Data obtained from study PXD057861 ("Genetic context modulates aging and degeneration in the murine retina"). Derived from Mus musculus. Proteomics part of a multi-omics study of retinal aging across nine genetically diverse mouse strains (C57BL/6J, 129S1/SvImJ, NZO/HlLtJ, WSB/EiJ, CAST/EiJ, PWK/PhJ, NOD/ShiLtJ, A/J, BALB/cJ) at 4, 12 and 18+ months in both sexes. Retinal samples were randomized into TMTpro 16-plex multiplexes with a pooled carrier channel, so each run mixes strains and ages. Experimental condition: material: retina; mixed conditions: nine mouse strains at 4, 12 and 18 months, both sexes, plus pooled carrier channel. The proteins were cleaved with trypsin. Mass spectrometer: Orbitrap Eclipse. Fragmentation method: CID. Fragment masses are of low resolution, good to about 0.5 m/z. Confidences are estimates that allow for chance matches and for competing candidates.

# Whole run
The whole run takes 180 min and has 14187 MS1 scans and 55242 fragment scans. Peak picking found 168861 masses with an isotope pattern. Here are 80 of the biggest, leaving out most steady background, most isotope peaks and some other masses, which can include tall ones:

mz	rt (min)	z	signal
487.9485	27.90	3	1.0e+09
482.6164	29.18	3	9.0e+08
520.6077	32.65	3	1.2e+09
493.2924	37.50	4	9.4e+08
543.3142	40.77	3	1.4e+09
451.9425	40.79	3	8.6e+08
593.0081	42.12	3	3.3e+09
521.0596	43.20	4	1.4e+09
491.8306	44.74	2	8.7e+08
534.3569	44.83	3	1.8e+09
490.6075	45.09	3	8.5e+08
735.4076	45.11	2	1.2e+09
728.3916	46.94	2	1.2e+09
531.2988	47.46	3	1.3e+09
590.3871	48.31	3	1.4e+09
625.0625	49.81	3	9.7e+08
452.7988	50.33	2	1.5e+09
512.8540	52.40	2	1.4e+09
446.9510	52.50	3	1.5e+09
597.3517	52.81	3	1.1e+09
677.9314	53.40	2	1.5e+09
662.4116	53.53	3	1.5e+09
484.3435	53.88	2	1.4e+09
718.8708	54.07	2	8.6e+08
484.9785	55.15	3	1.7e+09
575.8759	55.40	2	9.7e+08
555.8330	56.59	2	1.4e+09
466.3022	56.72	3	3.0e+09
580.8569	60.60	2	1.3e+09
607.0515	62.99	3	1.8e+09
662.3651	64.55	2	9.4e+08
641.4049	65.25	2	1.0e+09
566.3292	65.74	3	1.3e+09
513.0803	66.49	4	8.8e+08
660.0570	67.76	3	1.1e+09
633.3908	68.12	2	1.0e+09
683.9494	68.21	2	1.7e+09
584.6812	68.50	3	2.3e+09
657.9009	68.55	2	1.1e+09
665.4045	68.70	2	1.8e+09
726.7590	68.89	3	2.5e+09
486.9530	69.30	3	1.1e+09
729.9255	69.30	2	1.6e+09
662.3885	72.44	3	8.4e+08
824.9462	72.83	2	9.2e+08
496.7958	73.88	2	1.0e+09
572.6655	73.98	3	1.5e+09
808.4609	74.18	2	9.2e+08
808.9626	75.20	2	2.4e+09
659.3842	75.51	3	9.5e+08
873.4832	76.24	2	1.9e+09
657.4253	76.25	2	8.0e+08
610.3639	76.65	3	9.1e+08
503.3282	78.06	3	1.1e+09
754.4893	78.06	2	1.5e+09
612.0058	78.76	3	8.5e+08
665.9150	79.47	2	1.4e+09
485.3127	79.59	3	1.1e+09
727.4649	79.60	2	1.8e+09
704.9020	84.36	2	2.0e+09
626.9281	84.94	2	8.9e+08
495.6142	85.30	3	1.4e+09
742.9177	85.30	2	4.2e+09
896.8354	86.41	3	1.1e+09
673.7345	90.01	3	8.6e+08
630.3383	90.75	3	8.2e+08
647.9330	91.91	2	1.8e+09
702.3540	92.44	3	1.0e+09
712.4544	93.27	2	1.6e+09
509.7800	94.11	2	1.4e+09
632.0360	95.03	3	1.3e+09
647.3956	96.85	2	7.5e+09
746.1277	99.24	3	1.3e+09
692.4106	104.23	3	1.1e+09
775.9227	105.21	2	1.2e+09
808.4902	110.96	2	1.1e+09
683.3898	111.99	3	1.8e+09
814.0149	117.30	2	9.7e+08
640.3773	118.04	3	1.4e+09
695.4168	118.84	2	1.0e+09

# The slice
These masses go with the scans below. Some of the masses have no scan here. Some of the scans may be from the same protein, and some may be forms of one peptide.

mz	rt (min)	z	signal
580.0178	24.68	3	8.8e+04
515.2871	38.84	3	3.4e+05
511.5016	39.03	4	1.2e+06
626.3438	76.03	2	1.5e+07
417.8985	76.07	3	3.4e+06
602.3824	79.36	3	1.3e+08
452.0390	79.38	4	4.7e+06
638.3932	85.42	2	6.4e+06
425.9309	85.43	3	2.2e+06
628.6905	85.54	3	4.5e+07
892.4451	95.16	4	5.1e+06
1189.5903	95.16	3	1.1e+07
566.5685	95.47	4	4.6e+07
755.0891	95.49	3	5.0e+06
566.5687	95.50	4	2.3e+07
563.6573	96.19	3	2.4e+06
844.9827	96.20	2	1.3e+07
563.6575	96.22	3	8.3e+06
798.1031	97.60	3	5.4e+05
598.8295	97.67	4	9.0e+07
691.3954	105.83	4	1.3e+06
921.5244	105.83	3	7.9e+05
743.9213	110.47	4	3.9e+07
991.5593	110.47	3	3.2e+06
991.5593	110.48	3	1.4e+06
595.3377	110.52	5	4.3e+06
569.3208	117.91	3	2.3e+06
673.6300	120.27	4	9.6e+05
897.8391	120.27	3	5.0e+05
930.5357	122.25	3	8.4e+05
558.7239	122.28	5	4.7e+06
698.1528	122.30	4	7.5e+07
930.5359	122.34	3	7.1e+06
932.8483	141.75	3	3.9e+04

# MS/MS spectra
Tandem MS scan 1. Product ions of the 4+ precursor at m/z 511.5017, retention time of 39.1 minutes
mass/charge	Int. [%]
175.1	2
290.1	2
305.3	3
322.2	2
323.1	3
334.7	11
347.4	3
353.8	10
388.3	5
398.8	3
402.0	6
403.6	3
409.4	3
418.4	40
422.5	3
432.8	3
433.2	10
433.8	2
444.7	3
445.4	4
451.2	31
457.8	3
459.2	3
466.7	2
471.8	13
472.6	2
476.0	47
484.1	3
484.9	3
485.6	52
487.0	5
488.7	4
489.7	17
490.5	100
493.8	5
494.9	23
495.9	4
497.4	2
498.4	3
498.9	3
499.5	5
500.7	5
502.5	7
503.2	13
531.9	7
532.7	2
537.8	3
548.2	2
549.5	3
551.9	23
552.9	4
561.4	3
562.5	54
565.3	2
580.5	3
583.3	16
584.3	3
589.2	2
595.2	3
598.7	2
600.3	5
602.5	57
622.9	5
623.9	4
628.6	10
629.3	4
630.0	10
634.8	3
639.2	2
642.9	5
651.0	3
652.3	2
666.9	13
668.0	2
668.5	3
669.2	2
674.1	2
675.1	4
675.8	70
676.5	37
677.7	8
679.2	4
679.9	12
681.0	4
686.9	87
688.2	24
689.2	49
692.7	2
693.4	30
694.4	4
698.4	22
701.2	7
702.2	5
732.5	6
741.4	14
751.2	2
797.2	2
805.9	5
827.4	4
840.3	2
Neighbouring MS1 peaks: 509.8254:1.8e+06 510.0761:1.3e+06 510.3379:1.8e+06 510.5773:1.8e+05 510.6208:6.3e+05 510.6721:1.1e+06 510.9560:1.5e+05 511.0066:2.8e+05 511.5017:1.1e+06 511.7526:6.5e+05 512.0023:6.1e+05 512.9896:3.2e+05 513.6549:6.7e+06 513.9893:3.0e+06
Fragment annotation:
y3: 668.5
y3++: 334.7
y7++: 602.5
y8++: 675.8
y9++: 741.4
y9+++: 494.9
b1: 433.2
b2: 562.5
b3: 693.4
b8++: 688.2
y2-H2O: 490.5
y8-H2O++: 666.9
y1 or y8+++: 451.2
b3 isotope: 694.4
Peptide matches: {"(tmtpro)-QEMFTC(cam)HHC(cam)GK(tmtpro)": "confident"}
Source protein: Zinc finger protein 512 (Znf512, Q69Z99)

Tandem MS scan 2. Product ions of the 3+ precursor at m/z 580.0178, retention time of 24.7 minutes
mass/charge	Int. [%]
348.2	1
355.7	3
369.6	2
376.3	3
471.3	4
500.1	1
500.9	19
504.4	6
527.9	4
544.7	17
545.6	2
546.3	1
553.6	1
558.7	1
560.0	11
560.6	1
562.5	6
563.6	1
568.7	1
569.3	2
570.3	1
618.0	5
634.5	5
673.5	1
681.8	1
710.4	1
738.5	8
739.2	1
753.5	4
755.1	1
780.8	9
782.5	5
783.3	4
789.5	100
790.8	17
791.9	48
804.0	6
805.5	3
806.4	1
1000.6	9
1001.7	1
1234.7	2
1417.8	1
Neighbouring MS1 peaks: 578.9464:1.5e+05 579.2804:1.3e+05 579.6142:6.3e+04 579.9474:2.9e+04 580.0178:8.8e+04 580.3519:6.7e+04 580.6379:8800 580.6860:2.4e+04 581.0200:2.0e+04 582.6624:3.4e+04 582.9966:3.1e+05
Fragment annotation:
y4: 471.3
y6: 1000.6
y6++: 500.9
y7++: 569.3
y8: 1234.7
y8++: 618.0
b1: 376.3
b2: 504.4
b4: 738.5
b6++: 634.5
b9++: 782.5
y6 isotope: 1001.7
Peptide matches: {"(tmtpro)-AQPHPK(tmtpro)PQAR": "confident"}
Source protein: Zinc finger protein 512 (Znf512, Q69Z99)

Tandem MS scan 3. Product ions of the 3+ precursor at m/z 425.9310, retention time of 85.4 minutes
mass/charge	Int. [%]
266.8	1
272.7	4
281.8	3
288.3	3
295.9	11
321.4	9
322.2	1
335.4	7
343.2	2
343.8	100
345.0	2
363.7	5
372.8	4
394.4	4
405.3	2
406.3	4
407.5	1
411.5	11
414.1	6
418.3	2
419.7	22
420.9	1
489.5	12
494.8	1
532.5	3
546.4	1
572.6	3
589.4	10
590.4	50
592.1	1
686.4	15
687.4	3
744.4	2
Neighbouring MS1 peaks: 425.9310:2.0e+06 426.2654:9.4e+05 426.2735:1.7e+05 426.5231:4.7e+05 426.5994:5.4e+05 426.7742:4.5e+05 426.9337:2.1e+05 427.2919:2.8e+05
Fragment annotation:
y2: 288.3
y4: 532.5
y5: 589.4
y6: 686.4
y6++: 343.8
y7++: 394.4
b1: 418.3
b2: 489.5
b3: 590.4
b5: 744.4
b5++: 372.8
b5-H2O++: 363.7
Peptide matches: {"(tmtpro)-LATPGLMIR": "confident"}
Source protein: Sodium/potassium-transporting ATPase subunit beta-2 (Atp1b2, P14231)

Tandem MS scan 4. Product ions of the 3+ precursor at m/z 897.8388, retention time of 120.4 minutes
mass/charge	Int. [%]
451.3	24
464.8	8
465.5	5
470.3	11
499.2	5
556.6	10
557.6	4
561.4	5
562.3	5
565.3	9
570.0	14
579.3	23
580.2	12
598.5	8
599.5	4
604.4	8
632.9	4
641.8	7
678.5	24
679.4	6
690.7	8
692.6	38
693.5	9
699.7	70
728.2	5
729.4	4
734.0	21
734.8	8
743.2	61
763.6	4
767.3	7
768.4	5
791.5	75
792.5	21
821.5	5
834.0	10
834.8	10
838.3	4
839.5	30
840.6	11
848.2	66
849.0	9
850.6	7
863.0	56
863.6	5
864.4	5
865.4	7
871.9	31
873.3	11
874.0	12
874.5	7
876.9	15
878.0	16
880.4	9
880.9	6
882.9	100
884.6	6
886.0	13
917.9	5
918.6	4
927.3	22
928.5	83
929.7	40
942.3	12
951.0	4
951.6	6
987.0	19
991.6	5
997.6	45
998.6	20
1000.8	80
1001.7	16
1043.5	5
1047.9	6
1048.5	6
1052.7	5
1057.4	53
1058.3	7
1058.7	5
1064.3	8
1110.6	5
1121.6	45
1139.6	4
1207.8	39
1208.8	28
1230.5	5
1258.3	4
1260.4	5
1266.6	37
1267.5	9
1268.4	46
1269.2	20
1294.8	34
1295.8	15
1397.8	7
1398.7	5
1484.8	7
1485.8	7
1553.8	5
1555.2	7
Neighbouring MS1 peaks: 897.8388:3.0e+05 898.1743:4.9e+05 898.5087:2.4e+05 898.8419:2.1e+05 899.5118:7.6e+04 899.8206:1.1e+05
Fragment annotation:
y1: 451.3
y2: 579.3
y3: 692.6
y4: 839.5
y6: 997.6
y8: 1207.8
y9: 1294.8
y12: 1553.8
y13++: 834.0
y14++: 882.9
y15++: 951.0
y17++: 1064.3
b2: 565.3
b3: 678.5
b5: 928.5
b7++: 570.0
b9++: 641.8
b10: 1397.8
b10++: 699.7
b11: 1484.8
b11++: 743.2
b13++: 848.2
b15++: 927.3
b16++: 1000.8
b17++: 1057.4
b18++: 1121.6
y2-H2O: 561.4
y4-H2O: 821.5
b10-H2O++: 690.7
b11-H2O++: 734.0
b4 or b12++: 791.5
y2 isotope: 580.2
b3 isotope: 679.4
y3 isotope: 693.5
y4 isotope: 840.6
b5 isotope: 929.7
y6 isotope: 998.6
y8 isotope: 1208.8
y9 isotope: 1295.8
b10 isotope: 1398.7
b11 isotope: 1485.8
Peptide matches: {"(tmtpro)-MELLHPLGSDSPITGFLQK(tmtpro)": "confident"}
Source protein: Methylmalonyl-CoA epimerase, mitochondrial (Mcee, Q9D1I5)

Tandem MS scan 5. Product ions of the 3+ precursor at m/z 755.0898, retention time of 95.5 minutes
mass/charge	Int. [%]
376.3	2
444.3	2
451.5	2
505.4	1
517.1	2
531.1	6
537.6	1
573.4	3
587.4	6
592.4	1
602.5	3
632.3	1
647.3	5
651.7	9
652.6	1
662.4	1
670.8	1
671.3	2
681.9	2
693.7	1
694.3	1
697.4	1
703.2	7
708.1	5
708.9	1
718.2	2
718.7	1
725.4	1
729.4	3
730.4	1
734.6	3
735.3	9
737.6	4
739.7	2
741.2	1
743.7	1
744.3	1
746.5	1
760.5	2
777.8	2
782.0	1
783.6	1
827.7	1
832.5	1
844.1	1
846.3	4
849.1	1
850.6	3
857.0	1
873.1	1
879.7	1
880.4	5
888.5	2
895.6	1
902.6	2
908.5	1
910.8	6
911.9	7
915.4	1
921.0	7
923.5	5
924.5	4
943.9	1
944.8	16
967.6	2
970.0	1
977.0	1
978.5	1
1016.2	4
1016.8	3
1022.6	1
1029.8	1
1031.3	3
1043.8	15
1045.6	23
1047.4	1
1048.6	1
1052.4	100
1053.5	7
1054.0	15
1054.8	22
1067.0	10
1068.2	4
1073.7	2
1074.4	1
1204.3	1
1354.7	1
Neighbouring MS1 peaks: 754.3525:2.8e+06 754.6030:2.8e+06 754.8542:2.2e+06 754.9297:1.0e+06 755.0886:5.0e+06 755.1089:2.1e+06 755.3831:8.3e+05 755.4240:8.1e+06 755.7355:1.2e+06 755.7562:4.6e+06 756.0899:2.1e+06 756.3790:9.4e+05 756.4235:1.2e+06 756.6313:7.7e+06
Fragment annotation:
y4: 573.4
y9++: 602.5
y15++: 944.8
b4: 647.3
b6: 923.5
b7++: 531.1
b9++: 651.7
b10++: 708.1
b12++: 846.3
b13++: 910.8
b15++: 1045.6
Peptide matches: {"(tmtpro)-AEAAIYHLQLFEELRR": "confident"}
Source protein: Pyruvate kinase PKM (Pkm, P52480)

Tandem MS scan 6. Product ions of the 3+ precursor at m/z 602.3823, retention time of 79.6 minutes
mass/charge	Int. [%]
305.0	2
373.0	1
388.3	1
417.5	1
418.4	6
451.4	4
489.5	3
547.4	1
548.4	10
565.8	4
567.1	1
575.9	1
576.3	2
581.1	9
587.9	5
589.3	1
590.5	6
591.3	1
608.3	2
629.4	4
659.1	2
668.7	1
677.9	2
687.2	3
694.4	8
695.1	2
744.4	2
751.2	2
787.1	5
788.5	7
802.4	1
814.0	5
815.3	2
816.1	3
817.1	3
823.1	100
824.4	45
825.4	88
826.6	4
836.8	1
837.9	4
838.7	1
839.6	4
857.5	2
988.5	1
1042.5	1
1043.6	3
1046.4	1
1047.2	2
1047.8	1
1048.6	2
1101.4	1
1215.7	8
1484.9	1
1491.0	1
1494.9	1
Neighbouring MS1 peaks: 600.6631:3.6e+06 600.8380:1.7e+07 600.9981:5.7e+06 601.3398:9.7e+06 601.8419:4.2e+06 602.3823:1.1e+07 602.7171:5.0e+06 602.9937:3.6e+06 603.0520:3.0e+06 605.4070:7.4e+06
Relative to scan 3, this peptide measures about 529.35 Da heavier. Recurring here: scan 3's b1, b2, b3 and b5. Shifted by that mass, divided by the ion's charge: scan 3's y6 to 1215.7 (y8 here), y7++ to 659.1 (y9++ here).
Fragment annotation:
y1: 451.4
y2: 548.4
y8: 1215.7
y9++: 659.1
y10++: 694.4
b1: 418.4
b2: 489.5
b3: 590.5
b5: 744.4
b6: 857.5
b9++: 629.4
b6-H2O: 839.6
b3 isotope: 591.3
Peptide matches: {"(tmtpro)-LATPGLMIRPK(tmtpro)": "probable"}
Source protein: Sodium/potassium-transporting ATPase subunit beta-2 (Atp1b2, P14231)

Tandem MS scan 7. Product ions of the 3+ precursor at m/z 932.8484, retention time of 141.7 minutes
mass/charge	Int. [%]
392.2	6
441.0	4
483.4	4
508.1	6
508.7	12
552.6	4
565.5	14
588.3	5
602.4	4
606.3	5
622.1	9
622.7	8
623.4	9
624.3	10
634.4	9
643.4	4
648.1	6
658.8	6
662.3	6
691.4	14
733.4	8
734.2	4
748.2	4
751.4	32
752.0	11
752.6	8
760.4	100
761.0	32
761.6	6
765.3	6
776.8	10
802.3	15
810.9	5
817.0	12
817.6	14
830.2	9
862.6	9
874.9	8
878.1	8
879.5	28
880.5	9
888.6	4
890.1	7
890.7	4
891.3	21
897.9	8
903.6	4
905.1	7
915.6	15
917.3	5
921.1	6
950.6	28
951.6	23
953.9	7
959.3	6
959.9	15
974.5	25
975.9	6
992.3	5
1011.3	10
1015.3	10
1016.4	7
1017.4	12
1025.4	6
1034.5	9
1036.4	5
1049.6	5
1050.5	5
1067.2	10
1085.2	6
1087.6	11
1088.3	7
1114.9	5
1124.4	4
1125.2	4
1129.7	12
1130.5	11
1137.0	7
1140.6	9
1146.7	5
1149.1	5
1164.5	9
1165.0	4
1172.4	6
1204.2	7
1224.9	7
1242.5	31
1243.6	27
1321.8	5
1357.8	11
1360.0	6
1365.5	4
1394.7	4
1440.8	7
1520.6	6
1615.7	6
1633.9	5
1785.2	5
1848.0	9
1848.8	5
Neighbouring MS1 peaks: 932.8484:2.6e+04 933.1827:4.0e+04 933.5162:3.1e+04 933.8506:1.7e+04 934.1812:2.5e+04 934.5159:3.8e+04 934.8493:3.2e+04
Fragment annotation:
y3: 623.4
y4: 751.4
y5: 879.5
y6: 950.6
y7: 1049.6
y8: 1164.5
y10: 1440.8
y13++: 891.3
b1: 392.2
b3: 634.4
b4: 691.4
b8: 1129.7
b8++: 565.5
b9: 1242.5
b9++: 622.1
b11++: 760.4
b12++: 817.0
b15++: 959.9
b17++: 1087.6
y4-H2O: 733.4
y5-NH3: 862.6
y5 isotope: 880.5
b8 isotope: 1130.5
b9 isotope: 1243.6
Peptide matches: {"(tmtpro)-SLEGPLDLINYIDVAQQDGK(tmtpro)": "confident"}
Source protein: Integrin beta-1-binding protein 1 (Itgb1bp1, O35671)

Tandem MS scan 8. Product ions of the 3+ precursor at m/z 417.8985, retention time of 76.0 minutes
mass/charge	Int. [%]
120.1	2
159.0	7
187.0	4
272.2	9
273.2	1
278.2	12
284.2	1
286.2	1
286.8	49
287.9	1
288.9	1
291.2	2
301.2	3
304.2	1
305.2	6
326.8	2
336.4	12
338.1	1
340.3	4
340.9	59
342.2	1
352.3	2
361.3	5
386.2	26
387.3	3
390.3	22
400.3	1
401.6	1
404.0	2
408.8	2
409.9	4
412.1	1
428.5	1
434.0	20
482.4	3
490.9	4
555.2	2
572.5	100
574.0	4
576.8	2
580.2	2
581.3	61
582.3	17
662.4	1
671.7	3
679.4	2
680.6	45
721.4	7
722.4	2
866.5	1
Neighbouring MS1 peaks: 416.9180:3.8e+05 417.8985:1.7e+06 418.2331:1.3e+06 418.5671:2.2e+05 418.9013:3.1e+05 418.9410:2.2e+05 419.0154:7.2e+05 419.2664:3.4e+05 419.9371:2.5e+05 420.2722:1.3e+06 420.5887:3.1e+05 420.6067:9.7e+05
Fragment annotation:
y2: 272.2
y3: 386.2
y4: 572.5
y4++: 286.8
y5++: 336.4
y6++: 409.9
b2: 581.3
b3: 680.6
b3++: 340.9
b4++: 434.0
b5++: 490.9
imm(W): 159.0
y3 isotope: 387.3
b2 isotope: 582.3
Peptide matches: {"(tmtpro)-EFVWNPR": "confident"}
Source protein: Sodium/potassium-transporting ATPase subunit beta-2 (Atp1b2, P14231)

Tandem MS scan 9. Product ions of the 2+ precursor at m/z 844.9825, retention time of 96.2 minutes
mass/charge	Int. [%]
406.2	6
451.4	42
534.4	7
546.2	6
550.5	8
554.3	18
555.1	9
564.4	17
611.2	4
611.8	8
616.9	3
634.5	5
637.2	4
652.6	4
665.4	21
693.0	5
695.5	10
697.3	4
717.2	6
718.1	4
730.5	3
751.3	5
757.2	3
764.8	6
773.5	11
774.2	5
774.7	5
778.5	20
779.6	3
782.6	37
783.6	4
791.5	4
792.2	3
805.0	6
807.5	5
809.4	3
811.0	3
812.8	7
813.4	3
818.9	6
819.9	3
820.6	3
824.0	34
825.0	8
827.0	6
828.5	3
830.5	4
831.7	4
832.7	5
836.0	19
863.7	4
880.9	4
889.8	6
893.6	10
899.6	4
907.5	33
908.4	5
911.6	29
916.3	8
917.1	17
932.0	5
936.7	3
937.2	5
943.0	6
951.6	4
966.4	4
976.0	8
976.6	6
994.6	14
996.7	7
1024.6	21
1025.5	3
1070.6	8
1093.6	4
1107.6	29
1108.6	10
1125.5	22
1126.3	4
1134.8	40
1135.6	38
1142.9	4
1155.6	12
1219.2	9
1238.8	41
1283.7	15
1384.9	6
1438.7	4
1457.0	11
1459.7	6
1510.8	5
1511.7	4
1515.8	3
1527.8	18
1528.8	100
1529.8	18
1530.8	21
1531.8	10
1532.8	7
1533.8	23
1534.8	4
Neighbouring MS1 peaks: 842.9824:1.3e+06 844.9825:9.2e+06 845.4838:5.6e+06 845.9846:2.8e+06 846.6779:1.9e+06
Fragment annotation:
y1: 451.4
y2: 564.4
y3: 695.5
y4: 782.6
y5: 911.6
y6: 1024.6
y7: 1155.6
y8: 1283.7
b2: 534.4
b3: 665.4
b4: 778.5
b5: 907.5
b6: 994.6
b7: 1125.5
b8: 1238.8
y5-H2O: 893.6
b6-H2O: 976.6
b7-H2O: 1107.6
prec-H2O++: 836.0
b4 isotope: 779.6
y4 isotope: 783.6
b5 isotope: 908.4
y6 isotope: 1025.5
b7-H2O isotope: 1108.6
Peptide matches: {"(tmtpro)-TQMLESMIK(tmtpro)": "confident"}
Source protein: Pyruvate kinase PKM (Pkm, P52480)

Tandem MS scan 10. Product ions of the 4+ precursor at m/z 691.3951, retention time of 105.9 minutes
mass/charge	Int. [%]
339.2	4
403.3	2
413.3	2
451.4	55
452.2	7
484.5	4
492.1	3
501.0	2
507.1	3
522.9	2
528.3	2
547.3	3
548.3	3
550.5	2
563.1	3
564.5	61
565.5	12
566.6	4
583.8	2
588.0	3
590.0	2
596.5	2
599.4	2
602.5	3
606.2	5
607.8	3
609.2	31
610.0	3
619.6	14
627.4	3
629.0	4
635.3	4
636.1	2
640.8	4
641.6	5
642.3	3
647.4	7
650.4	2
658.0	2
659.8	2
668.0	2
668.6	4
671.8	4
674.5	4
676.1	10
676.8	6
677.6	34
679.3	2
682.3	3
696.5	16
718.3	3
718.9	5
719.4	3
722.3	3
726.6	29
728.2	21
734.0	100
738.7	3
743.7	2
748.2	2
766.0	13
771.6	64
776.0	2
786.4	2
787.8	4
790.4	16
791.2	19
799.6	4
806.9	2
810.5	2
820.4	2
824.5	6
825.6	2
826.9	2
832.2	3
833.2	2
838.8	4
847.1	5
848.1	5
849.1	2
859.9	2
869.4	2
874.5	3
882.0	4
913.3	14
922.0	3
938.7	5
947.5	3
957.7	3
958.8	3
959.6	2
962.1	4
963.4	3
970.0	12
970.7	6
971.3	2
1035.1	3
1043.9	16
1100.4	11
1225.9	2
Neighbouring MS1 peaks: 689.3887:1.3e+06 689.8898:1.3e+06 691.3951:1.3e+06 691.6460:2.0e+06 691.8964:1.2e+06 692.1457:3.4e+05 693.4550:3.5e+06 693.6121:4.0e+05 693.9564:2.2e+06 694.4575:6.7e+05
Fragment annotation:
y1: 451.4
y2: 564.5
y3: 677.6
y4: 824.5
y5: 938.7
b5++: 619.6
b7++: 726.6
b8++: 790.4
b10++: 913.3
b11++: 970.0
b12++: 1043.9
b13++: 1100.4
y1 isotope: 452.2
y2 isotope: 565.5
y4 isotope: 825.6
Peptide matches: {"(tmtpro)-EEELK(tmtpro)DVQNMNFLLK(tmtpro)": "confident"}
Source protein: Kinectin (Ktn1, Q61595)

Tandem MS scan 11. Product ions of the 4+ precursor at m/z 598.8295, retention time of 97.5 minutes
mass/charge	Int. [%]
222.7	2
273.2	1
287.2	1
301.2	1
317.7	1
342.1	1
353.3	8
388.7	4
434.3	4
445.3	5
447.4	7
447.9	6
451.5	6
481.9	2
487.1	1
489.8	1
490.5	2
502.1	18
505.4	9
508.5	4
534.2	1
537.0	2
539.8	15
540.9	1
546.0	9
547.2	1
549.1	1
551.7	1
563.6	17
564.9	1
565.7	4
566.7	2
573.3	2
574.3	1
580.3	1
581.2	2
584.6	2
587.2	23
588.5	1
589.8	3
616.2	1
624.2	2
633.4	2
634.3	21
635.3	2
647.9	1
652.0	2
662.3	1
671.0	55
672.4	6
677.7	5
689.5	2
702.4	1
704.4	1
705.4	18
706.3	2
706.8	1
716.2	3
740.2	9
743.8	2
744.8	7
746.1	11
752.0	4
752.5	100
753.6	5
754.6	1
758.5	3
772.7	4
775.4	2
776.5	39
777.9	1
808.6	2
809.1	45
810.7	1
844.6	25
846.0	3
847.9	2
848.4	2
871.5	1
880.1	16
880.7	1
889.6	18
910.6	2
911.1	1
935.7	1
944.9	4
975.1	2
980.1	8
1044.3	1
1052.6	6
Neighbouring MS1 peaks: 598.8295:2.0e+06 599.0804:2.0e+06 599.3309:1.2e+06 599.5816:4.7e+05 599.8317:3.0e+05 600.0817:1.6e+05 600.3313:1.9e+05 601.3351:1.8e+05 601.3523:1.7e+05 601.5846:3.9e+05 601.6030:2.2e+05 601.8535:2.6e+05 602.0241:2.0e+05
Compared with scan 5, this peptide measures about 129.04 Da heavier. Shared peaks include scan 5's y15++. Moved by the same mass, divided by the ion's charge: scan 5's b4 to 776.5 (b5 here), b6 to 1052.6 (b7 here), b10++ to 772.7 (b11++ here), b12++ to 910.6 (b13++ here).
Fragment annotation:
y8++: 546.0
y10++: 671.0
y11++: 752.5
y11+++: 502.1
y12++: 809.1
y12+++: 539.8
y13++: 844.6
y13+++: 563.6
y14++: 880.1
y14+++: 587.2
y15++: 944.9
y16++: 980.1
b1: 434.3
b2: 505.4
b3: 634.3
b4: 705.4
b5: 776.5
b6: 889.6
b7: 1052.6
b11++: 772.7
b12++: 846.0
b13++: 910.6
b16+++: 740.2
b5-H2O: 758.5
b3 isotope: 635.3
b4 isotope: 706.3
Peptide matches: {"(tmtpro)-EAEAAIYHLQLFEELRR": "confident"}
Source protein: Pyruvate kinase PKM (Pkm, P52480)

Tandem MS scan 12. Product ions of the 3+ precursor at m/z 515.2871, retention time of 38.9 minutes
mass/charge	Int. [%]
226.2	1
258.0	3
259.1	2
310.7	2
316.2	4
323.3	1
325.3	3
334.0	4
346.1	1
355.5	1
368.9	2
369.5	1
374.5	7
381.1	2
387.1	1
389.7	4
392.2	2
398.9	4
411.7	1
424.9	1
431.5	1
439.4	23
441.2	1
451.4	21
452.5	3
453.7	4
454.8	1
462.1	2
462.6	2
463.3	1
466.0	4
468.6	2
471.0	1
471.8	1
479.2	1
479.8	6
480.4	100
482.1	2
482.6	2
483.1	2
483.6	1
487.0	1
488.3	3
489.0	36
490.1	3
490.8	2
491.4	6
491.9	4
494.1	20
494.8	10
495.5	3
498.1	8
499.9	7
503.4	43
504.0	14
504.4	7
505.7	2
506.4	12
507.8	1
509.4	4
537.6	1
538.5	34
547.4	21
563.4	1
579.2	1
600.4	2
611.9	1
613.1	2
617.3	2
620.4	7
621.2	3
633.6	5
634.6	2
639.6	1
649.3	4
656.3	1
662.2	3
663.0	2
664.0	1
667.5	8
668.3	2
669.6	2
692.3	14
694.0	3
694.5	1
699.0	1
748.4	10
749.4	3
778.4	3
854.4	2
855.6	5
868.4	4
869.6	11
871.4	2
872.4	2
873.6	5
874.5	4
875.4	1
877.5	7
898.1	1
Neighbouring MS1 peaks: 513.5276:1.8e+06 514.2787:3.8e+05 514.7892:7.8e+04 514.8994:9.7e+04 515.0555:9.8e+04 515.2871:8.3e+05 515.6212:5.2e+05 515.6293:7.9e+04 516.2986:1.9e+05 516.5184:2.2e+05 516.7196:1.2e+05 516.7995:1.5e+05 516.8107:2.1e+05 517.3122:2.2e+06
Fragment annotation:
y1: 451.4
y3: 667.5
y4++: 398.9
b2: 491.4
b3: 620.4
b4: 748.4
b5: 877.5
b5++: 439.4
b6++: 504.0
b7++: 547.4
b6-H2O++: 494.8
y2 or b7-H2O++: 538.5
y1 isotope: 452.5
b3 isotope: 621.2
y3 isotope: 668.3
b4 isotope: 749.4
Peptide matches: {"(tmtpro)-SVEQEESK(tmtpro)": "confident"}
Source protein: Kinectin (Ktn1, Q61595)

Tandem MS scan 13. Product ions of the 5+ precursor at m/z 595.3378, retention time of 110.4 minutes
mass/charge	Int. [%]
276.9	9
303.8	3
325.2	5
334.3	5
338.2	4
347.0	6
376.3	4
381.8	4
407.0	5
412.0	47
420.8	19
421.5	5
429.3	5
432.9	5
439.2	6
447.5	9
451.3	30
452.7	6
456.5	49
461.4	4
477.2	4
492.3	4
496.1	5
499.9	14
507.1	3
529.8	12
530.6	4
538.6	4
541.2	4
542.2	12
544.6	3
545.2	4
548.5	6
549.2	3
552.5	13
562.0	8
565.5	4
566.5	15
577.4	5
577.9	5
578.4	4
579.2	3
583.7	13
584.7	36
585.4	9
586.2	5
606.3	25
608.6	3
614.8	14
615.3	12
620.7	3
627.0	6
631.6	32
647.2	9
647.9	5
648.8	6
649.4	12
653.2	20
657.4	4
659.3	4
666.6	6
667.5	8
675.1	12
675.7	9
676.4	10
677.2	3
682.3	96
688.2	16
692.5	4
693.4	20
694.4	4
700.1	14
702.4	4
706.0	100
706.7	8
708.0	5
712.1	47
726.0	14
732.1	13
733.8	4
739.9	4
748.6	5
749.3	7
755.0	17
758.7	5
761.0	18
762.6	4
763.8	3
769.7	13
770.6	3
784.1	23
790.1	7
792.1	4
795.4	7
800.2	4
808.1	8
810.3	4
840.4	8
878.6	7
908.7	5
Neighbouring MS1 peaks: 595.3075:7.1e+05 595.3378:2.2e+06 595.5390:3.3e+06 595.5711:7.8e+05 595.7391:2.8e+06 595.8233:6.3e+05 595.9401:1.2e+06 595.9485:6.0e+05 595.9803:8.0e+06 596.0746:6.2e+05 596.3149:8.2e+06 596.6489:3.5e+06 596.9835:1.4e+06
Fragment annotation:
y1: 451.3
y2: 552.5
y2++: 276.9
y3: 667.5
y17+++: 712.1
b1: 376.3
b3: 606.3
b4: 693.4
b5: 840.4
b6++: 456.5
y3-H2O: 649.4
b4 isotope: 694.4
Peptide matches: {"(tmtpro)-ATESFASDPILYRPVAVALDTK(tmtpro)": "confident"}
Source protein: Pyruvate kinase PKM (Pkm, P52480)

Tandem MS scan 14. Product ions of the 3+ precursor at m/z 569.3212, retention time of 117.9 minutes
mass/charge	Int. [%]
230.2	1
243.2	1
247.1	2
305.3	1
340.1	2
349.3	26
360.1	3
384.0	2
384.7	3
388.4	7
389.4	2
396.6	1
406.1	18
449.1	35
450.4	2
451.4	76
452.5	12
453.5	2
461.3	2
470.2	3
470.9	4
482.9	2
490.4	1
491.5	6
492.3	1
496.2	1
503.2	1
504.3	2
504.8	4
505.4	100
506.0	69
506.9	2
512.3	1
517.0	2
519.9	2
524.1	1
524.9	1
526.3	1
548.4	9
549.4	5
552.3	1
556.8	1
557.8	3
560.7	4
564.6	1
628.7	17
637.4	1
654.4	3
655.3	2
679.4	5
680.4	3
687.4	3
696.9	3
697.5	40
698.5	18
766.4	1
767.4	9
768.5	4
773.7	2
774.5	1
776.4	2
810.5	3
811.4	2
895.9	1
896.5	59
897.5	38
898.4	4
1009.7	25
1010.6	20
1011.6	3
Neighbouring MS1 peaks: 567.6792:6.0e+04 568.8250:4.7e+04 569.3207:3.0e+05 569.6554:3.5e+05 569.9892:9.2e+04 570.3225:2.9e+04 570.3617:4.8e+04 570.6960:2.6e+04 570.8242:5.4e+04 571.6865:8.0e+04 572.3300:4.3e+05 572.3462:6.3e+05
Fragment annotation:
y1: 451.4
y3: 697.5
y3++: 349.3
y4: 810.5
y4++: 406.1
y5++: 470.2
b1: 491.5
b2: 654.4
b3: 767.4
b4: 896.5
b4++: 449.1
b5: 1009.7
b5++: 505.4
b7++: 628.7
y2-H2O: 548.4
y3-H2O: 679.4
y1 isotope: 452.5
b1 isotope: 492.3
b2 isotope: 655.3
y3-H2O isotope: 680.4
y3 isotope: 698.5
b3 isotope: 768.5
y4 isotope: 811.4
b4 isotope: 897.5
b5 isotope: 1010.6
Peptide matches: {"(tmtpro)-WYLEIMDK(tmtpro)": "confident"}
Source protein: Zinc finger protein 512 (Znf512, Q69Z99)

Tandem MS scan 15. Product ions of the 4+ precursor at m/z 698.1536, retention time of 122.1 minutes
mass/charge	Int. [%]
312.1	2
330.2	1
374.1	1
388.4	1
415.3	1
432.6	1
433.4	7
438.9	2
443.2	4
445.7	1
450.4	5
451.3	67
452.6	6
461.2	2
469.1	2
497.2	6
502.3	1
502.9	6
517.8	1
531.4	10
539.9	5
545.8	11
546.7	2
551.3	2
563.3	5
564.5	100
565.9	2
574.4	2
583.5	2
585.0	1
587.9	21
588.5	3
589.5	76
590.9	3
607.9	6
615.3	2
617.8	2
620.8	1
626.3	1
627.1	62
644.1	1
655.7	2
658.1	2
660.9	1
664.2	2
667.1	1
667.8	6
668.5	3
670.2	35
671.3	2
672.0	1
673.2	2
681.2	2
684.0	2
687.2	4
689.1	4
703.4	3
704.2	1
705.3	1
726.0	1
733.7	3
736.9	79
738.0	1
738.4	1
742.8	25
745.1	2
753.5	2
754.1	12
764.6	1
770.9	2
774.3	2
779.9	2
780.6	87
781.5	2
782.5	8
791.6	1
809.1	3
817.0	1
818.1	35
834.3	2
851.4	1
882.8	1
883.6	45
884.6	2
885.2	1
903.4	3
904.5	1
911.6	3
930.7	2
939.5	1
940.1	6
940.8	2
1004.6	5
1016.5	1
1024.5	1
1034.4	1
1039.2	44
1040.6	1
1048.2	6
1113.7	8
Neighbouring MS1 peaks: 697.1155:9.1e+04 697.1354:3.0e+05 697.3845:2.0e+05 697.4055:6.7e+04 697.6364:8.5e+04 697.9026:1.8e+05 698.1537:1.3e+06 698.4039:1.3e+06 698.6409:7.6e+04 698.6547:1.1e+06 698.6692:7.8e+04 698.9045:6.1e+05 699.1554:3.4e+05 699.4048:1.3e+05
Relative to scan 9, the neutral mass is about 1100.63 Da heavier. Shared peaks include that scan's y1, y2, y4 and y5.
Fragment annotation:
y1: 451.3
y2: 564.5
y4: 782.5
y5: 911.6
b5++: 531.4
b6++: 587.9
b8++: 703.4
b9++: 754.1
b10++: 818.1
b11++: 883.6
b12++: 940.1
b13++: 1004.6
b14++: 1048.2
b15++: 1113.7
b14-H2O++: 1039.2
Peptide matches: {"(tmtpro)-AGK(tmtpro)PVIC(cam)ATQMLESMIK(tmtpro)": "confident"}
Source protein: Pyruvate kinase PKM (Pkm, P52480)

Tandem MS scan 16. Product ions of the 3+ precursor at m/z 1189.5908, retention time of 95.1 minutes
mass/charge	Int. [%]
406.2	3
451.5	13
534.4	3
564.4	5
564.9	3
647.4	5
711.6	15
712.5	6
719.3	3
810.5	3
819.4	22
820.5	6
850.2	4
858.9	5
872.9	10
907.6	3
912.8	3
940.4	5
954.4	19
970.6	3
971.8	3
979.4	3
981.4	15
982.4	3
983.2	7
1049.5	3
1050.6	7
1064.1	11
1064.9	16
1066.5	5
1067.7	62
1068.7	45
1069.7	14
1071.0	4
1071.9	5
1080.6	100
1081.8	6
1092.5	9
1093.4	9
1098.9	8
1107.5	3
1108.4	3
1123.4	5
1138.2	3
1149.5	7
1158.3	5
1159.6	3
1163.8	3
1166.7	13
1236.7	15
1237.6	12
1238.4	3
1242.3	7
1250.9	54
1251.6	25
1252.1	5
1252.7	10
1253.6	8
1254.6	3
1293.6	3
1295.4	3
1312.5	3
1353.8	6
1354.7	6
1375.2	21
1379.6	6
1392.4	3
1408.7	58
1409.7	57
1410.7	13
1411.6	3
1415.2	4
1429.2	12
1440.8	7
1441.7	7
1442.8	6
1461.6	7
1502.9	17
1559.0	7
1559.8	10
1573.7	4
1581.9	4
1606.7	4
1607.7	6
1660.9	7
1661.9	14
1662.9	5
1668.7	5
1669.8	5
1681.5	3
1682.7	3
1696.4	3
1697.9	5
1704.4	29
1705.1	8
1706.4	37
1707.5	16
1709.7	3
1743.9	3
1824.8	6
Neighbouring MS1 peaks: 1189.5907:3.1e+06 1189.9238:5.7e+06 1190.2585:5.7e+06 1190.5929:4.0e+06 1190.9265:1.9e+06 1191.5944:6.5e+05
Fragment annotation:
y1: 451.5
y2: 564.4
y3: 711.6
y4: 810.5
y5: 970.6
y6: 1067.7
y9: 1353.8
y10: 1440.8
y12: 1660.9
y14++: 981.4
y20++: 1251.6
b2: 534.4
b5: 819.4
b7: 1066.5
b9: 1236.7
b10: 1293.6
b11: 1408.7
b13: 1606.7
b14: 1743.9
b14++: 872.9
b15++: 954.4
b17++: 1064.1
b18++: 1107.5
b21++: 1250.9
b26++: 1559.0
b18-H2O++ or b18-NH3++: 1098.9
y3 isotope: 712.5
b5 isotope: 820.5
y6 isotope: 1068.7
b9 isotope: 1237.6
y9 isotope: 1354.7
b11 isotope: 1409.7
y10 isotope: 1441.7
Peptide matches: {"(tmtpro)-TQLGDC(cam)SGIGDPTHYGYSTGQPC(cam)VFIK(tmtpro)": "confident"}
Source protein: Sodium/potassium-transporting ATPase subunit beta-2 (Atp1b2, P14231)

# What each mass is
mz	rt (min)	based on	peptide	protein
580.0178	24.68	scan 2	(tmtpro)-AQPHPK(tmtpro)PQAR	Znf512
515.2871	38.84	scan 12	(tmtpro)-SVEQEESK(tmtpro)	Ktn1
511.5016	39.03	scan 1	(tmtpro)-QEMFTC(cam)HHC(cam)GK(tmtpro)	Znf512
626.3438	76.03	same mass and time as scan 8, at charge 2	(tmtpro)-EFVWNPR	Atp1b2
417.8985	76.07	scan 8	(tmtpro)-EFVWNPR	Atp1b2
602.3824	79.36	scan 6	(tmtpro)-LATPGLMIRPK(tmtpro)	Atp1b2
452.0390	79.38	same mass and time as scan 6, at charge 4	(tmtpro)-LATPGLMIRPK(tmtpro)	Atp1b2
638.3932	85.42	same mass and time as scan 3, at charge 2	(tmtpro)-LATPGLMIR	Atp1b2
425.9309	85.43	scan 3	(tmtpro)-LATPGLMIR	Atp1b2
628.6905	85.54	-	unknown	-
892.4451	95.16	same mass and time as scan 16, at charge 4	(tmtpro)-TQLGDC(cam)SGIGDPTHYGYSTGQPC(cam)VFIK(tmtpro)	Atp1b2
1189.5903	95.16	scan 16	(tmtpro)-TQLGDC(cam)SGIGDPTHYGYSTGQPC(cam)VFIK(tmtpro)	Atp1b2
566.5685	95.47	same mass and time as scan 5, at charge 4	(tmtpro)-AEAAIYHLQLFEELRR	Pkm
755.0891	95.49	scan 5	(tmtpro)-AEAAIYHLQLFEELRR	Pkm
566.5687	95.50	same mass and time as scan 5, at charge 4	(tmtpro)-AEAAIYHLQLFEELRR	Pkm
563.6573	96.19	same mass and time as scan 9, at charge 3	(tmtpro)-TQMLESMIK(tmtpro)	Pkm
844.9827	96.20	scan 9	(tmtpro)-TQMLESMIK(tmtpro)	Pkm
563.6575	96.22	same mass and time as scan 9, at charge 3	(tmtpro)-TQMLESMIK(tmtpro)	Pkm
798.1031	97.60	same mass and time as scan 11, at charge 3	(tmtpro)-EAEAAIYHLQLFEELRR	Pkm
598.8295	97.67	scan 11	(tmtpro)-EAEAAIYHLQLFEELRR	Pkm
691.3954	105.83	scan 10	(tmtpro)-EEELK(tmtpro)DVQNMNFLLK(tmtpro)	Ktn1
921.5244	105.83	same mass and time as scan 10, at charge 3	(tmtpro)-EEELK(tmtpro)DVQNMNFLLK(tmtpro)	Ktn1
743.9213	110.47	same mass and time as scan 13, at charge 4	(tmtpro)-ATESFASDPILYRPVAVALDTK(tmtpro)	Pkm
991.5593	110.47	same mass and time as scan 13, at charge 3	(tmtpro)-ATESFASDPILYRPVAVALDTK(tmtpro)	Pkm
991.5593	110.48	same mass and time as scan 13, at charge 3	(tmtpro)-ATESFASDPILYRPVAVALDTK(tmtpro)	Pkm
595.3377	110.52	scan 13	(tmtpro)-ATESFASDPILYRPVAVALDTK(tmtpro)	Pkm
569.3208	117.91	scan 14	(tmtpro)-WYLEIMDK(tmtpro)	Znf512
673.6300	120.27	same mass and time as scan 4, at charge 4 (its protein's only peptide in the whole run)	(tmtpro)-MELLHPLGSDSPITGFLQK(tmtpro)	Mcee (rests on one peptide)
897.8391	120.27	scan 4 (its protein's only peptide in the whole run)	(tmtpro)-MELLHPLGSDSPITGFLQK(tmtpro)	Mcee (rests on one peptide)
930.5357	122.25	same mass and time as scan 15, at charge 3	(tmtpro)-AGK(tmtpro)PVIC(cam)ATQMLESMIK(tmtpro)	Pkm
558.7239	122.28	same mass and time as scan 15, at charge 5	(tmtpro)-AGK(tmtpro)PVIC(cam)ATQMLESMIK(tmtpro)	Pkm
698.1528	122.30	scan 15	(tmtpro)-AGK(tmtpro)PVIC(cam)ATQMLESMIK(tmtpro)	Pkm
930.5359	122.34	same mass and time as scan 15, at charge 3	(tmtpro)-AGK(tmtpro)PVIC(cam)ATQMLESMIK(tmtpro)	Pkm
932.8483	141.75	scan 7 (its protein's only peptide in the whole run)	(tmtpro)-SLEGPLDLINYIDVAQQDGK(tmtpro)	Itgb1bp1 (rests on one peptide)

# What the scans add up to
- Scans 1, 2 and 14: 3 peptides of Zinc finger protein 512 (Znf512, Q69Z99). These scans cover residues 135-144, 162-169 and 197-207 of its 562 residues.
- Scans 3, 6, 8 and 16: 4 peptides of Sodium/potassium-transporting ATPase subunit beta-2 (Atp1b2, P14231). These scans cover residues 19-25, 77-87 and 155-181 of its 290 residues.
- Scans 5, 9, 11, 13 and 15: 5 peptides of Pyruvate kinase PKM (Pkm, P52480). These scans cover residues 94-115, 320-336 and 384-400 of its 531 residues.
- Scans 10 and 12: 2 peptides of Kinectin (Ktn1, Q61595). These scans cover residues 637-651 and 1132-1139 of its 1327 residues.